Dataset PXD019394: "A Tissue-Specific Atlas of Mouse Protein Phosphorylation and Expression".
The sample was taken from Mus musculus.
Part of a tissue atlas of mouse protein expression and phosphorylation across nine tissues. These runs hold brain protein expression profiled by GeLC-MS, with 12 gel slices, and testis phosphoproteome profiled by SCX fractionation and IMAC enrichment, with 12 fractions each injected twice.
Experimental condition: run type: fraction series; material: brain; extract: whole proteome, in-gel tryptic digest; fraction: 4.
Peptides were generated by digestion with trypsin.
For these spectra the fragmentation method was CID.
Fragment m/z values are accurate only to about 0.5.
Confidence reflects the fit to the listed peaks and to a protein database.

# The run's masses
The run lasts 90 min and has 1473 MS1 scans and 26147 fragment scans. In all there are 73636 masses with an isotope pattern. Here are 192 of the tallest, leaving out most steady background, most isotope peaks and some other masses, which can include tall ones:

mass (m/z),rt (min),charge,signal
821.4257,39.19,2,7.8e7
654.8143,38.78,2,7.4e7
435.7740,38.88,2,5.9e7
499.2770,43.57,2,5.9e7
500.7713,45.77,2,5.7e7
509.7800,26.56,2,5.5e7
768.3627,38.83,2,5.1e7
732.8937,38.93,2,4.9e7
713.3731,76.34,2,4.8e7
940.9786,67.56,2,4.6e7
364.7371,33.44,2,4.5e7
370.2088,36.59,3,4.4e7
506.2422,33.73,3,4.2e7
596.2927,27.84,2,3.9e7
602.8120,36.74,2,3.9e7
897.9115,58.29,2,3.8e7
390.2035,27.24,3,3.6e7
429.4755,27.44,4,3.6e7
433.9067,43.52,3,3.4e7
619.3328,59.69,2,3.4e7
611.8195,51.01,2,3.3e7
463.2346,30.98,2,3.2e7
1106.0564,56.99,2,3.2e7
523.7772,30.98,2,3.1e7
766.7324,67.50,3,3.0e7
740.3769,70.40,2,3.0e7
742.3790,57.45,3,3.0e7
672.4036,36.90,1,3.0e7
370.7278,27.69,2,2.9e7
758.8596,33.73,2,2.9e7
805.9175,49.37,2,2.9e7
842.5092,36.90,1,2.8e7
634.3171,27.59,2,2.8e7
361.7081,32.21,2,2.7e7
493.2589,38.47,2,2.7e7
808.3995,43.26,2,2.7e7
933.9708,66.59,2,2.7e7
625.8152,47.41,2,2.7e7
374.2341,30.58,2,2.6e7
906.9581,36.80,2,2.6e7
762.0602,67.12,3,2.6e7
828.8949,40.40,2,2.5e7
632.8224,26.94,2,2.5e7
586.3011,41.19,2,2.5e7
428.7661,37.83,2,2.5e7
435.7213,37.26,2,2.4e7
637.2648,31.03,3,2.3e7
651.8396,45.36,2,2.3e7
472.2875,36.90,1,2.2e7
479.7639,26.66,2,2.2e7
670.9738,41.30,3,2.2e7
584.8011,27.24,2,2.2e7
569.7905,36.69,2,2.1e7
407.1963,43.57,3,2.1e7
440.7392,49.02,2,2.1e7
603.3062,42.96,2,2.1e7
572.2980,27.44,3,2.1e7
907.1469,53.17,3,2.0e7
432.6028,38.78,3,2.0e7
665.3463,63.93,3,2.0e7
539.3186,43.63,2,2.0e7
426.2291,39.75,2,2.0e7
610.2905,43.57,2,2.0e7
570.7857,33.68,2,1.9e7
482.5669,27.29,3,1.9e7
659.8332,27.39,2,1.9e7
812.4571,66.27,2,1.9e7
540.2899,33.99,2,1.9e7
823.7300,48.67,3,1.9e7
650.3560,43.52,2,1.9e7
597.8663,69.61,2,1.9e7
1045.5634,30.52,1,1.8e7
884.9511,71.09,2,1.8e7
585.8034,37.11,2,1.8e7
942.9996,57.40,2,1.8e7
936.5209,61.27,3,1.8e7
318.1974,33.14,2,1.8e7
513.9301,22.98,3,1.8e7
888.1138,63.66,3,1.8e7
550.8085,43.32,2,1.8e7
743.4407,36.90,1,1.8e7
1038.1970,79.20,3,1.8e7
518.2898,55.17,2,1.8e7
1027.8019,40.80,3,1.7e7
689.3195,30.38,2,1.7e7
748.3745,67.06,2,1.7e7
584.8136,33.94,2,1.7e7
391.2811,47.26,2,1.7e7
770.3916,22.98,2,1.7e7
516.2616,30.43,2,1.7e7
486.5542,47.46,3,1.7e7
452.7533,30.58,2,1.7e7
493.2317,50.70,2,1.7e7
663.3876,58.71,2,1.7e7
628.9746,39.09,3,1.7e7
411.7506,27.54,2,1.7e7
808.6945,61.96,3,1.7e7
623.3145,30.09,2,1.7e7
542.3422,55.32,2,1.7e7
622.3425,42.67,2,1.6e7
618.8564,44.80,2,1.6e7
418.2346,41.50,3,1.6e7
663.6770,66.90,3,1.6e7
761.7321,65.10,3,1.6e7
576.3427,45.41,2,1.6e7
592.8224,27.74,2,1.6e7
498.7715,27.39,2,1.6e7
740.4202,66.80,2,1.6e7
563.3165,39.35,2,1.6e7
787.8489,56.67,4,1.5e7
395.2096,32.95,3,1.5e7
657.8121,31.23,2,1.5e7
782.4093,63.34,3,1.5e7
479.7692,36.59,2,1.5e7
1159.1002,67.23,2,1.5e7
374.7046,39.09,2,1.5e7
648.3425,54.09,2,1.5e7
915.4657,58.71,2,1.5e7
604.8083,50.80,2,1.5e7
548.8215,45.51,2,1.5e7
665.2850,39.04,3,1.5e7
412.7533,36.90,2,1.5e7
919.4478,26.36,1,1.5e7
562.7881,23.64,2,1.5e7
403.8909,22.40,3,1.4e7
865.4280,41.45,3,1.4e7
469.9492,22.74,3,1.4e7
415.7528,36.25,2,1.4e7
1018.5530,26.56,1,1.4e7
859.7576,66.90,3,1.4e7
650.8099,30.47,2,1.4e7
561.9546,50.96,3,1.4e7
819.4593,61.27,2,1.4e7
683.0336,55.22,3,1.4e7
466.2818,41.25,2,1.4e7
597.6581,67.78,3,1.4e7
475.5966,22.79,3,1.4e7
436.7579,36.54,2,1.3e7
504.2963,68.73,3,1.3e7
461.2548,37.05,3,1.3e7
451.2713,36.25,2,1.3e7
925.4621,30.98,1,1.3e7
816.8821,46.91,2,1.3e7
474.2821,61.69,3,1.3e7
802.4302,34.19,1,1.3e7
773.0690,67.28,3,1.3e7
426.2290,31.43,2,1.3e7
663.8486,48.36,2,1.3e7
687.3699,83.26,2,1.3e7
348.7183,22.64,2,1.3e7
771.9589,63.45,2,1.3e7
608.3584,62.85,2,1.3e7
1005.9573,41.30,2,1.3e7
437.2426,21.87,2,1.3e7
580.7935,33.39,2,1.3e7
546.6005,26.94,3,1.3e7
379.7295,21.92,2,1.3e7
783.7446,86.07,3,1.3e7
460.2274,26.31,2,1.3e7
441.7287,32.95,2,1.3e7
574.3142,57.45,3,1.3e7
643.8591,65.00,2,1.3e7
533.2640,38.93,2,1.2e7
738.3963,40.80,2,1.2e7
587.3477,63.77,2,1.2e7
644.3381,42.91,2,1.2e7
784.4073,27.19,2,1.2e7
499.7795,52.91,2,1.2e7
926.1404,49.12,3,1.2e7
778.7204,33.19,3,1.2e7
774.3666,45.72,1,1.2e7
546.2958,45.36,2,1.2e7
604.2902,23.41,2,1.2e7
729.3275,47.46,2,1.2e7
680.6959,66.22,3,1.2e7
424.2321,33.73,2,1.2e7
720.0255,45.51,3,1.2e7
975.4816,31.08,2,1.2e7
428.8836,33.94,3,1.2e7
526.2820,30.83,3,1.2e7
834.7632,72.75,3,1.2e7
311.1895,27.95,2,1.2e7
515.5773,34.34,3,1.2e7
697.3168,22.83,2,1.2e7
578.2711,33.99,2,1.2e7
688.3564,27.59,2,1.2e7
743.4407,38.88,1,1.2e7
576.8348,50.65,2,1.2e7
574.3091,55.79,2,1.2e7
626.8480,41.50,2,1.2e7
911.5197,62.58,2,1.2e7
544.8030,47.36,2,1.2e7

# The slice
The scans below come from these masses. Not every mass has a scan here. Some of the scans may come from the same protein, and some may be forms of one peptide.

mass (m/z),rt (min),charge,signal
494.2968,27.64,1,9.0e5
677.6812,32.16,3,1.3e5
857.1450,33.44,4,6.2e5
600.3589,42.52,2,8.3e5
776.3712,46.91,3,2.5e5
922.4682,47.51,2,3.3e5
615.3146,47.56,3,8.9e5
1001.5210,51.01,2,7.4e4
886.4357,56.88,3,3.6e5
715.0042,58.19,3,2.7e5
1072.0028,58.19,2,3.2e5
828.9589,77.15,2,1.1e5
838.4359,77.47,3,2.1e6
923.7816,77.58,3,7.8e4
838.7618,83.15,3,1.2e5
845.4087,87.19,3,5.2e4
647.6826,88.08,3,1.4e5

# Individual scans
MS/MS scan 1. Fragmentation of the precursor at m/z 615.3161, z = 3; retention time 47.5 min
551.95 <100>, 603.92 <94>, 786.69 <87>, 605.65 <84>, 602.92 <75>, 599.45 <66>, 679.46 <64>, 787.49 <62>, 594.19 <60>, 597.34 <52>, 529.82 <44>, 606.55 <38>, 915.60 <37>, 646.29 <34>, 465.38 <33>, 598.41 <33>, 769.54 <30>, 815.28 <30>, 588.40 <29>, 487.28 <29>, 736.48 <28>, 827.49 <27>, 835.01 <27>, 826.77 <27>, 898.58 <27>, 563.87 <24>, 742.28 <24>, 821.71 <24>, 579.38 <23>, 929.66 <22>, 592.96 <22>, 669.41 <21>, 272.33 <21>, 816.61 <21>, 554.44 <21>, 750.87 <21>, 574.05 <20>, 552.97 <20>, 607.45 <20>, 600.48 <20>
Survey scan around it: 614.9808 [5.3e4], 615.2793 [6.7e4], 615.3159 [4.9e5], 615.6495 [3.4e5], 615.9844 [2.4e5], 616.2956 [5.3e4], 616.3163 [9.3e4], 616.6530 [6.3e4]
Fragment annotation:
- 272.33: y2
- 487.28: y4
- 786.69: y7
- 915.60: y8
- 588.40: y10^2
- 646.29: y11^2
- 750.87: y13^2
- 815.28: y14^2
- 554.44: b5
- 669.41: b6
- 816.61: b7
- 929.66: b8
- 465.38: b8^2
- 529.82: b9^2
- 679.46: b12^2
- 736.48: b13^2
- 826.77: b15-18^2
Likeliest peptide: SKQPLDFIEGNQNTPR
Chance of being right: 99%

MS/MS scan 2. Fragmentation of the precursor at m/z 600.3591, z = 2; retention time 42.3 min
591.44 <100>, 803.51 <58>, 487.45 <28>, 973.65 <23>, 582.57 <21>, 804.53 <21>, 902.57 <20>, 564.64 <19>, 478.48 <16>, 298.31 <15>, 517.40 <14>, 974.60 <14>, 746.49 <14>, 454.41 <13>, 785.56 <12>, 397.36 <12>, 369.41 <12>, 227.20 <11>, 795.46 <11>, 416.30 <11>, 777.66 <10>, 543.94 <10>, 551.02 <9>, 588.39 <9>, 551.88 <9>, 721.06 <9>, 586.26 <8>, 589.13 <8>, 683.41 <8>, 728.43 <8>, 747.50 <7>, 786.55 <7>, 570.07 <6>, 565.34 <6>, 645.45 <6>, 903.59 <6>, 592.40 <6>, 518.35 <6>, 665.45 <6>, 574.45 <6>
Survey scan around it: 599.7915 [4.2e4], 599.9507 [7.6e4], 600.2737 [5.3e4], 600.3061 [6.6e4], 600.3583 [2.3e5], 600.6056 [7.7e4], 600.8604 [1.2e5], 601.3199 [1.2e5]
Fragment annotation:
- 416.30: y4
- 517.40: y5
- 645.45: y6
- 746.49: y7
- 803.51: y8
- 902.57: y9
- 973.65: y10
- 487.45: y10^2
- 543.94: y11^2
- 227.20: b2
- 298.31: b3
- 397.36: b4
- 454.41: b5
- 683.41: b7
- 728.43: y7-18
- 785.56: y8-18
- 478.48: y10-18^2
- 665.45: b7-18
- 369.41: a4
- 591.44: precursor-18^2
- 518.35: y5 M+1
- 747.50: y7 M+1
- 804.53: y8 M+1
- 903.59: y9 M+1
- 974.60: y10 M+1
Likeliest peptide: ILAVGTQTGALR
Chance of being right: 99%

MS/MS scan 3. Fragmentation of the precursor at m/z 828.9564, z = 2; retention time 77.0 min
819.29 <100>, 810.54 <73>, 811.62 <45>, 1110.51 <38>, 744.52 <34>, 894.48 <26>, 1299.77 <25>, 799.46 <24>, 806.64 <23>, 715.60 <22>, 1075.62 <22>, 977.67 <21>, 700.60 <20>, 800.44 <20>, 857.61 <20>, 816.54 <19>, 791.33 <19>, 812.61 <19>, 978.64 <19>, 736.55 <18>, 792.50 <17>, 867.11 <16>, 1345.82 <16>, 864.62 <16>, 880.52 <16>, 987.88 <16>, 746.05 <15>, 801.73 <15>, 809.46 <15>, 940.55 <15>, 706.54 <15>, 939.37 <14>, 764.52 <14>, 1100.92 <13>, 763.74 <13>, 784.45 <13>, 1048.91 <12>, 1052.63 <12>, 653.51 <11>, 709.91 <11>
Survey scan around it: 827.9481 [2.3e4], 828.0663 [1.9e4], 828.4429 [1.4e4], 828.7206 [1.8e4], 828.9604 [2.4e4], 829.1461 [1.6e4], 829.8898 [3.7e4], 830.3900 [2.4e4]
Fragment annotation:
- 763.74: y6
- 864.62: y7
- 977.67: y8
- 1048.91: y9
- 791.33: b7
- 1345.82: b12
- 819.29: precursor-18^2
Likeliest peptide: FWDASAITLQVLYK isolated at M+2
Chance of being right: 45%

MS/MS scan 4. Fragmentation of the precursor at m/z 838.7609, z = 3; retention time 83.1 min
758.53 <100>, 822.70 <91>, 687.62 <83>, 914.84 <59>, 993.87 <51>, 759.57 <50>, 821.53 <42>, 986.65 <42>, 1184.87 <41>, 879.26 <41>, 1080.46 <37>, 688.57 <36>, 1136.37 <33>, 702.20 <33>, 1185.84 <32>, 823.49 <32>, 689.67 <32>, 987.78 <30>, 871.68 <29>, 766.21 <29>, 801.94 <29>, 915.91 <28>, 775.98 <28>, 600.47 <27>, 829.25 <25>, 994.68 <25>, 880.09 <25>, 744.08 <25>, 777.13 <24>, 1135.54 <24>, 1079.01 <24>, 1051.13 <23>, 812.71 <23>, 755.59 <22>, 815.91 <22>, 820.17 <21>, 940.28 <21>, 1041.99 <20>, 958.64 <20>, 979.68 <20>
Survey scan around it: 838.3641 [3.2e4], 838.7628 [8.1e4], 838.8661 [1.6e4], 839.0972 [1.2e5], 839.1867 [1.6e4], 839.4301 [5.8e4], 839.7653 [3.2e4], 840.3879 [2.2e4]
Fragment annotation:
- 600.47: y6
- 687.62: y7
- 758.53: y8
- 871.68: y9
- 986.65: y10
- 1080.46: y20^2
- 822.70: b14^2
- 879.26: b15^2
- 914.84: b16^2
- 993.87: b18^2
- 1184.87: b22^2
- 979.68: y18^2 or b9
- 1135.54: b21^2 or y21-18^2
- 688.57: y7 M+1
- 759.57: y8 M+1
- 987.78: y10 M+1
Likeliest peptide: ILQN[Deamidated]SHGVEEEYQDLASALGLVK
Chance of being right: 55%
Lower-ranked matches: ILQNSHGVEEEYQ[Deamidated]DLASALGLVK, 20%; ILQ[Deamidated]NSHGVEEEYQDLASALGLVK, 5%

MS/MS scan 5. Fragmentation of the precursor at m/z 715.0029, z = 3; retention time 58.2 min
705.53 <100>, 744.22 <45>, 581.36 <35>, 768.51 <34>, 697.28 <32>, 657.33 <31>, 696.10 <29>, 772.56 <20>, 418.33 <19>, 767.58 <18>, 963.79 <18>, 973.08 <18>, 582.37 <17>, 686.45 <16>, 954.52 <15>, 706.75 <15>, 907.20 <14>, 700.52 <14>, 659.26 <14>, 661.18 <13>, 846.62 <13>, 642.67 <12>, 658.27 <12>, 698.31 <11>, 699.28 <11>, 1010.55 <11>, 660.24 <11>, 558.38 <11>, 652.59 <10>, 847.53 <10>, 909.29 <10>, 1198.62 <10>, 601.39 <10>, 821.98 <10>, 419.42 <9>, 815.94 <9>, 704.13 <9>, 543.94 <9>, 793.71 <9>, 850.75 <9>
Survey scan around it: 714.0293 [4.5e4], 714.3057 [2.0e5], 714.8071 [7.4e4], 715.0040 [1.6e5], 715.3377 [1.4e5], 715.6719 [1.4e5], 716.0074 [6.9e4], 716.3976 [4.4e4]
Fragment annotation:
- 772.56: y6
- 642.67: y11^2
- 700.52: y12^2
- 793.71: y14^2
- 850.75: y15^2
- 558.38: b5
- 657.33: b6
- 686.45: b13^2
- 744.22: b7 or y13^2
- 658.27: b6 M+1
Likeliest peptide: SIELDVSDGPDNEPILC[Carbamidomethyl]NR
Chance of being right: 90%

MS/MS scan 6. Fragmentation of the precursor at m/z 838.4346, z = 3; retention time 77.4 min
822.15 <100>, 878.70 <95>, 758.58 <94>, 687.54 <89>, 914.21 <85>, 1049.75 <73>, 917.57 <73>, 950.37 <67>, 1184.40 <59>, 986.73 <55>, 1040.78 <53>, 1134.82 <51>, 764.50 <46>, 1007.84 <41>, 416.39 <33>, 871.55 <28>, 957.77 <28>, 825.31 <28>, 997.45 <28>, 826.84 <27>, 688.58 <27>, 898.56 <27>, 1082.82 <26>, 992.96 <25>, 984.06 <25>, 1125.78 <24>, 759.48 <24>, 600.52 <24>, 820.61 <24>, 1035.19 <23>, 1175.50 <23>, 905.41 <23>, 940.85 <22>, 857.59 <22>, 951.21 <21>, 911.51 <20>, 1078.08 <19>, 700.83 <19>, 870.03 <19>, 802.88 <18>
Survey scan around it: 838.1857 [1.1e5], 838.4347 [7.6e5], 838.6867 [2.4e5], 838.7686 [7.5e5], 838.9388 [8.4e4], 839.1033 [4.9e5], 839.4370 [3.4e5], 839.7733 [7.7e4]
Fragment annotation:
- 416.39: y4
- 600.52: y6
- 687.54: y7
- 758.58: y8
- 871.55: y9
- 986.73: y10
- 700.83: b12^2
- 764.50: b13^2
- 822.15: b14^2
- 878.70: b15^2
- 914.21: b16^2
- 957.77: b17^2
- 992.96: b18^2
- 1049.75: b19^2
- 1078.08: b20^2
- 1134.82: b21^2
- 1184.40: b22^2
- 984.06: b18-18^2
- 1040.78: b19-18^2
- 1125.78: b21-18^2
- 688.58: y7 M+1
- 759.48: y8 M+1
Likeliest peptide: ILQNSHGVEEEYQDLASALGLVK
Chance of being right: 99%

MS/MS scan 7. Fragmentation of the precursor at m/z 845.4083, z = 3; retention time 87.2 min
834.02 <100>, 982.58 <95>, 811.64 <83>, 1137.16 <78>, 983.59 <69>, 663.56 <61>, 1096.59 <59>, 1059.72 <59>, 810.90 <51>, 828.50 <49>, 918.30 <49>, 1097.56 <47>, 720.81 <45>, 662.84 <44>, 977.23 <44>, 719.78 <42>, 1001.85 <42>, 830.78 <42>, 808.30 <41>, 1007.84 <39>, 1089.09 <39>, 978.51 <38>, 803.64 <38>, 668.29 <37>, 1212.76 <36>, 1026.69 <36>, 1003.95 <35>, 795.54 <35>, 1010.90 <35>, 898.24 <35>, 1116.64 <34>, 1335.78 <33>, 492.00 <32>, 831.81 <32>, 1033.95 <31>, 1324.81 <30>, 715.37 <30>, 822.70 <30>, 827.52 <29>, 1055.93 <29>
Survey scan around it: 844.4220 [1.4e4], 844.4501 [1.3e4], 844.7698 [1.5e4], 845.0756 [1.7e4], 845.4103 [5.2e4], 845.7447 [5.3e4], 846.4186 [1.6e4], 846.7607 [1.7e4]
Fragment annotation:
- 982.58: y8
- 1003.95: y16^2
- 719.78: b12^2
- 1007.84: b17^2
- 1116.64: b19^2
- 983.59: y8 M+1
Likeliest peptide: TQAVEYFGEWILN[Deamidated]PSNYAFQR
Chance of being right: 25%
Lower-ranked matches: TQAVEYFGEWILNPSN[Deamidated]YAFQR, 15%; TQAVEYFGEWILNPSNYAFQR isolated at M+1, 5%

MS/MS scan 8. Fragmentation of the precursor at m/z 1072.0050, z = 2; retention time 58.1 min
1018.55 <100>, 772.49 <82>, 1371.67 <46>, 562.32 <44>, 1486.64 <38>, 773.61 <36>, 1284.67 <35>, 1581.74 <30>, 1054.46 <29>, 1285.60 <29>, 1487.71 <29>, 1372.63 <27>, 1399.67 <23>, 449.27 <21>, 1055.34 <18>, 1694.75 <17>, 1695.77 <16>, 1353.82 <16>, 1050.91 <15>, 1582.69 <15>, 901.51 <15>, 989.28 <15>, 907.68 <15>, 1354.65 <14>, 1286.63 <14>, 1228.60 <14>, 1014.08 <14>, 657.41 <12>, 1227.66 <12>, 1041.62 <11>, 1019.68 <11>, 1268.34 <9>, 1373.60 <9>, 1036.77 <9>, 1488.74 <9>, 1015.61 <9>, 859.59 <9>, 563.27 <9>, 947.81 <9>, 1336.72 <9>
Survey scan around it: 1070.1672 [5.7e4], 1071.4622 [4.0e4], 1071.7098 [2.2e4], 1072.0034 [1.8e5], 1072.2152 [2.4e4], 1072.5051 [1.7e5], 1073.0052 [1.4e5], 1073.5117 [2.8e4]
Fragment annotation:
- 449.27: y3
- 562.32: y4
- 772.49: y6
- 901.51: y7
- 1015.61: y8
- 1227.66: y10
- 1284.67: y11
- 1399.67: y12
- 1486.64: y13
- 907.68: y16^2
- 657.41: b6
- 859.59: b8
- 1371.67: b13
- 1581.74: b15
- 1694.75: b16
- 563.27: y4 M+1
- 773.61: y6 M+1
- 1285.60: y11 M+1
- 1372.63: b13 M+1
- 1487.71: y13 M+1
- 1582.69: b15 M+1
- 1695.77: b16 M+1
Likeliest peptide: SIELDVSDGPDNEPILC[Carbamidomethyl]NR
Chance of being right: 99%

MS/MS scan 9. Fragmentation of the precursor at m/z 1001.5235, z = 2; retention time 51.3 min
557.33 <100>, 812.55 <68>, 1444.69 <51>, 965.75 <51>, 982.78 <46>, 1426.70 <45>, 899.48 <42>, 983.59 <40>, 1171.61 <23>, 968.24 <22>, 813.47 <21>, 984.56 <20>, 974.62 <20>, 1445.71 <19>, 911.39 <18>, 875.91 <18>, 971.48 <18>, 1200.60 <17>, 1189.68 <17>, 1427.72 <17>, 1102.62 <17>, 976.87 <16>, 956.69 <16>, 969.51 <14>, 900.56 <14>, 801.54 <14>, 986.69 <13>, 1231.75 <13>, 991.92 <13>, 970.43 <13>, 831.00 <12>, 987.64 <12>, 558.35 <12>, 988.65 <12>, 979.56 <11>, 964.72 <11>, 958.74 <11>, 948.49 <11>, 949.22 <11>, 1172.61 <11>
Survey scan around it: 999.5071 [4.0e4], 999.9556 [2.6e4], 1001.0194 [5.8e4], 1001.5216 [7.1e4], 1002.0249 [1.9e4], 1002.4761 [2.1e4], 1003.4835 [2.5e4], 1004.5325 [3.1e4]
Fragment annotation:
- 557.33: y5
- 812.55: y8
- 899.48: y9
- 1200.60: y12
- 801.54: b7
- 1102.62: b10
- 1189.68: b11
- 1444.69: b14
- 1171.61: b11-18
- 1426.70: b14-18
- 991.92: precursor-18^2
- 558.35: y5 M+1
- 813.47: y8 M+1
- 900.56: y9 M+1
- 1445.71: b14 M+1
Likeliest peptide: LAIQEM[Oxidation]VSLTSPSAPPTSR isolated at M+1
Chance of being right: 60%

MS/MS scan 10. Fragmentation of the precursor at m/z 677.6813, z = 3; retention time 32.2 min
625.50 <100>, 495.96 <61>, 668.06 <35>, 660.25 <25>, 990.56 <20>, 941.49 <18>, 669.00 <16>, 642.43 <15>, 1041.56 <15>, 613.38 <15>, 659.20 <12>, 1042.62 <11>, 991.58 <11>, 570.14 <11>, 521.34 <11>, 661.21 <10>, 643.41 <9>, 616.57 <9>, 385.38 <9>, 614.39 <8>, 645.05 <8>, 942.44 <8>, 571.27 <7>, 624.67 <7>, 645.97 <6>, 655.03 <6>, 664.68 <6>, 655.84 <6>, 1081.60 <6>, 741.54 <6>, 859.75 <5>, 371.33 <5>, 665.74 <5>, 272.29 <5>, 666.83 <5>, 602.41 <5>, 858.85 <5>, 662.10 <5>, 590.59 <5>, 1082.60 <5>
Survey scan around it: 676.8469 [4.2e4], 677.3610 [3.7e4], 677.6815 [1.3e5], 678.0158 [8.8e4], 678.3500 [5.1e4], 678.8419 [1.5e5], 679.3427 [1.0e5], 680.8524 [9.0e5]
Fragment annotation:
- 990.56: y10
- 495.96: y10^2
- 642.43: b7
- 741.54: b8
- 371.33: b8^2
- 1041.56: b11
- 521.34: b11^2
- 858.85: b18^2
- 385.38: b4-18
- 570.14: b12^2 or y6
- 991.58: y10 M+1
- 1042.62: b11 M+1
Likeliest peptide: HAPPPAAVN[Deamidated]GQPPPEPSAPAK
Chance of being right: 80%
Lower-ranked matches: HAPPPAAVNGQ[Deamidated]PPPEPSAPAK, 10%

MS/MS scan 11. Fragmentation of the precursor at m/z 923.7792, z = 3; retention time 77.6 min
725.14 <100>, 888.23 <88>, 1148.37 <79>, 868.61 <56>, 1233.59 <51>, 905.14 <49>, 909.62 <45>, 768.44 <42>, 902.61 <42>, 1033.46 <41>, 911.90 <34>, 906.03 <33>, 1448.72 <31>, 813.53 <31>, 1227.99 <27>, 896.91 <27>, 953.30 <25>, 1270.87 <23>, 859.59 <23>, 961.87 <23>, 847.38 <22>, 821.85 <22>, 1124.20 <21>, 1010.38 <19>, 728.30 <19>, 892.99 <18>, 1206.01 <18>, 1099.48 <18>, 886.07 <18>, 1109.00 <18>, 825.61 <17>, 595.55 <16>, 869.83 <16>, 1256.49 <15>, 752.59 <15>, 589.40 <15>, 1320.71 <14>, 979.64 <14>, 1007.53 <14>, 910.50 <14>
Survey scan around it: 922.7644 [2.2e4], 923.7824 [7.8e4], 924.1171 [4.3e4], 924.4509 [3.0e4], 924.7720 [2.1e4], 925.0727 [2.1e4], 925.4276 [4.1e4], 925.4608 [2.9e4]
Fragment annotation:
- 847.38: y6
- 1033.46: y7
- 1448.72: y11
- 725.14: y11^2
- 768.44: y12^2
- 1227.99: y20^2
- 1007.53: b9
- 1320.71: b12
- 868.61: b16^2
- 961.87: b17^2
- 859.59: b16-18^2
Likeliest peptide: SLLPEHGC[Carbamidomethyl]LLLSPGNFWQNDWER isolated at M+1
Chance of being right: 90%

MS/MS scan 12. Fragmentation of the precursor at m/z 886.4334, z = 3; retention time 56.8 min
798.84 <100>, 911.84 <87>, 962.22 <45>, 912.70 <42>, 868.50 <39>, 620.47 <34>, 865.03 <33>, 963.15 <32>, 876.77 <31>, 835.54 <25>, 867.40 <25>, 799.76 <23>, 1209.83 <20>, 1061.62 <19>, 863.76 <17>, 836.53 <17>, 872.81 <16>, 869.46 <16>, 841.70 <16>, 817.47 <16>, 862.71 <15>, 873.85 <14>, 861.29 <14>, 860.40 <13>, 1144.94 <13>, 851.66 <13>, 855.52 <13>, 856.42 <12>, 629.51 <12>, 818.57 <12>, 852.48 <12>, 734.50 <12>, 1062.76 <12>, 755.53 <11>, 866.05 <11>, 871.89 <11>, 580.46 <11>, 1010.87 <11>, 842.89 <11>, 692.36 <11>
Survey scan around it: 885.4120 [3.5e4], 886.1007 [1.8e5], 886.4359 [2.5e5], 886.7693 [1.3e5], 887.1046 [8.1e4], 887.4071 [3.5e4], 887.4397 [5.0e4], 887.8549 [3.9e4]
Fragment annotation:
- 620.47: y6
- 798.84: y15^2
- 863.76: y16^2
- 911.84: y17^2
- 734.50: b6
- 835.54: b7
- 1061.62: b9
- 841.70: b15^2
- 817.47: b7-18
- 836.53: b7 M+1
- 1062.76: b9 M+1
Likeliest peptide: EQFDTLTPEPPVDPN[Deamidated]QEVPPGPPR
Chance of being right: 30%
Lower-ranked matches: EQFDTLTPEPPVDPNQ[Deamidated]EVPPGPPR, 15%; EQFDTLTPEPPVDPNQEVPPGPPR isolated at M+1, 10%

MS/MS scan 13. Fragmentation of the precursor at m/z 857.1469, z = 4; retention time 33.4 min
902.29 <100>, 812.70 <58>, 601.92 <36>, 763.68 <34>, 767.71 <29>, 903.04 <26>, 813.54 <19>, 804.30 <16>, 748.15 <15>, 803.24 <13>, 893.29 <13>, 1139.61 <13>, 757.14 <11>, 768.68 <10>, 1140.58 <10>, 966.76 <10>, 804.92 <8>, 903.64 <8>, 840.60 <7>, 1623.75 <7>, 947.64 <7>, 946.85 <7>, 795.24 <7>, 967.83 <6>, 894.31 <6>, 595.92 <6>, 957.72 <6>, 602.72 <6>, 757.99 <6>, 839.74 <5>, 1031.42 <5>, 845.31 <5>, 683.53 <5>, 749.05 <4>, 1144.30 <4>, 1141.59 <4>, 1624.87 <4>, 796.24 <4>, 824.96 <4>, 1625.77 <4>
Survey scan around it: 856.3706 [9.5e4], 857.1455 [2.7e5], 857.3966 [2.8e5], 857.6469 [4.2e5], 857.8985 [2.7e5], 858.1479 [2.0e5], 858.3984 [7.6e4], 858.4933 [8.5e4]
Fragment annotation:
- 767.71: y15^2
- 803.24: y16^2
- 902.29: y18^2
- 601.92: y18^3
- 966.76: y19^2
- 1031.42: y20^2
- 1144.30: y22^2
- 1139.61: b10
- 683.53: b12^2
- 1623.75: b14
- 812.70: b14^2
- 957.72: y19-18^2
- 757.14: y22-18^3
- 748.15: b13^2 or y7
- 1140.58: b10 M+1
- 1624.87: b14 M+1
Likeliest peptide: LLQHPSTC[Carbamidomethyl]SDPEEEPTAPPAGQHTPETQEGGK
Chance of being right: 90%

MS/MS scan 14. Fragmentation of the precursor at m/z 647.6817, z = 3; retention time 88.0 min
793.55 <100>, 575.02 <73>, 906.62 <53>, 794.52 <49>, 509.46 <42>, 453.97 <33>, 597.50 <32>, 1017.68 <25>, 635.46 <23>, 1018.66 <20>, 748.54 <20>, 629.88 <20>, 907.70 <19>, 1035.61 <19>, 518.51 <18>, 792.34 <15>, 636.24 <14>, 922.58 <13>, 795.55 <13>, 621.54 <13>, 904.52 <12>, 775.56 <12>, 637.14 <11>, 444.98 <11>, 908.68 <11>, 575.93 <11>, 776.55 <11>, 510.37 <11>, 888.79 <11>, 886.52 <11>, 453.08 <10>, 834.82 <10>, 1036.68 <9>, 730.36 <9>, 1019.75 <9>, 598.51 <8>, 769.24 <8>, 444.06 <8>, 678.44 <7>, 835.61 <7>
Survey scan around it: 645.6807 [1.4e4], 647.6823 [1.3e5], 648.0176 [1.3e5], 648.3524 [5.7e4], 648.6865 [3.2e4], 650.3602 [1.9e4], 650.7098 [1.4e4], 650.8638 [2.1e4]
Fragment annotation:
- 621.54: y5
- 678.44: y6
- 793.55: y7
- 906.62: y8
- 453.97: y8^2
- 597.50: y11^2
- 792.34: y14^2
- 635.46: b6
- 748.54: b7
- 922.58: b9
- 1035.61: b10
- 518.51: b10^2
- 575.02: b11^2
- 834.82: b16^2
- 775.56: y7-18
- 904.52: b9-18
- 453.08: b9-18^2
- 1017.68: b10-18
- 509.46: b10-18^2
- 769.24: b15-18^2
- 794.52: y7 M+1
- 907.70: y8 M+1
- 1018.66: b10-18 M+1
- 1036.68: b10 M+1
Likeliest peptide: SAAEYLLSSLIN[Deamidated]GSFLVR
Chance of being right: 98%

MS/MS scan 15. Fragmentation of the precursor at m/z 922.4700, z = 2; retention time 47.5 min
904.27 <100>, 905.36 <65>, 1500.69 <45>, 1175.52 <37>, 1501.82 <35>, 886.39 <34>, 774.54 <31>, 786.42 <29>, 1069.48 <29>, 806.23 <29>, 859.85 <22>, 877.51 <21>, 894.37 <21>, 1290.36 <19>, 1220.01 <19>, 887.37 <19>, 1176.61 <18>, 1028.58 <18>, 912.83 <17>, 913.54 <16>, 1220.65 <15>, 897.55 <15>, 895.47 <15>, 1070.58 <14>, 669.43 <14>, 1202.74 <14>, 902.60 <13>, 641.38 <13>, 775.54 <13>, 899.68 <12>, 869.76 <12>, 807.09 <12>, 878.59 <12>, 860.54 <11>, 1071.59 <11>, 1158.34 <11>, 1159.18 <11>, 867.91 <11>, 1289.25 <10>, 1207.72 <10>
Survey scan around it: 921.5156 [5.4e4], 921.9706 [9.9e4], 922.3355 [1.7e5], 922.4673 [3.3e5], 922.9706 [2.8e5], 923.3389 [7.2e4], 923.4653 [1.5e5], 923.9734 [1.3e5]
Fragment annotation:
- 786.42: y7
- 1028.58: y9
- 1175.52: y10
- 1290.36: y11
- 1500.69: y13
- 669.43: b6
- 641.38: a6
- 913.54: precursor-18^2
- 1176.61: y10 M+1
- 1501.82: y13 M+1
Likeliest peptide: SKQPLDFIEGNQNTPR
Chance of being right: 90%

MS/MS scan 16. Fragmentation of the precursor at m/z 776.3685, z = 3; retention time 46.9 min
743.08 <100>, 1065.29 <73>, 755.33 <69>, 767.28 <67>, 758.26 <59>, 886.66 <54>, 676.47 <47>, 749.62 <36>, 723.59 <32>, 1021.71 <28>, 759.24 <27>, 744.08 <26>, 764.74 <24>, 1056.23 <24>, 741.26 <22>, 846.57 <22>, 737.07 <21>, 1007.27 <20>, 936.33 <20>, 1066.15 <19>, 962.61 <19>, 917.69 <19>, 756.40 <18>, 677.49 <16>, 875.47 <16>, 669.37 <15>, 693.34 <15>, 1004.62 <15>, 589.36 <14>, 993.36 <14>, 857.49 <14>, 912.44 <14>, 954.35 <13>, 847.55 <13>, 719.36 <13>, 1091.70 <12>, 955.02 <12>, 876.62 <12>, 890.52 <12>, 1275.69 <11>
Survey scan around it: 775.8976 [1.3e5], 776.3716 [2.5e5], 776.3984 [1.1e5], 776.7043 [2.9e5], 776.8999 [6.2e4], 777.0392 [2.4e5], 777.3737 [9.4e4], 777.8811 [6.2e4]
Fragment annotation:
- 693.34: y12^2
- 886.66: y15^2
- 936.33: y16^2
- 993.36: y17^2
- 1021.71: y18^2
- 1065.29: y19^2
- 669.37: b12^2
- 1007.27: b18^2
- 962.61: b17-18^2
- 743.08: b13^2 or y20^3
Likeliest peptide: TPSGNVWVTHEEM[Oxidation]ENLTAPAK
Chance of being right: 99%

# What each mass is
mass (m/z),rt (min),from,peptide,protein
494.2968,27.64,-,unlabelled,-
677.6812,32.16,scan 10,HAPPPAAVN[Deamidated]GQPPPEPSAPAK (site uncertain),Larp1
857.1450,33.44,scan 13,LLQHPSTC[Carbamidomethyl]SDPEEEPTAPPAGQHTPETQEGGK,Abl2
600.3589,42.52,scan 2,ILAVGTQTGALR,Stxbp5
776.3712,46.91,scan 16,TPSGNVWVTHEEM[Oxidation]ENLTAPAK,Ppfia2
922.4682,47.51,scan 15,SKQPLDFIEGNQNTPR,Plcl1
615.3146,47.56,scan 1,SKQPLDFIEGNQNTPR,Plcl1
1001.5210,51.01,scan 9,LAIQEM[Oxidation]VSLTSPSAPPTSR isolated at M+1 (uncertain),"Ppfia2, if the peptide is right"
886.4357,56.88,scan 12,EQFDTLTPEPPVDPN[Deamidated]QEVPPGPPR (only a guess),"Larp1, if the peptide is right"
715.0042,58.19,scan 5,SIELDVSDGPDNEPILC[Carbamidomethyl]NR,Plcl1
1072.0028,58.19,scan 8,SIELDVSDGPDNEPILC[Carbamidomethyl]NR,Plcl1
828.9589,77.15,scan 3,FWDASAITLQVLYK isolated at M+2 (only a guess),"Stxbp5, if the peptide is right"
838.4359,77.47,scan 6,ILQNSHGVEEEYQDLASALGLVK,Arhgef2
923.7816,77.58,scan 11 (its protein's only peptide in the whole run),SLLPEHGC[Carbamidomethyl]LLLSPGNFWQNDWER isolated at M+1,Scap (rests on one peptide)
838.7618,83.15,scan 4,ILQN[Deamidated]SHGVEEEYQDLASALGLVK (site uncertain),Arhgef2
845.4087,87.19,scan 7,TQAVEYFGEWILN[Deamidated]PSNYAFQR (only a guess),"Madd, if the peptide is right"
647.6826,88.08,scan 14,SAAEYLLSSLIN[Deamidated]GSFLVR,Abl2

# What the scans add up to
- Scans 1, 5, 8 and 15: 2 peptides of Inactive phospholipase C-like protein 1 (Plcl1, Q3USB7). These scans cover residues 226-241 and 442-460 of its 1096 residues.
- Scans 13 and 14: 2 peptides of Tyrosine-protein kinase ABL2 (Abl2, Q4JIM5). These scans cover residues 181-198 and 992-1023 of its 1182 residues.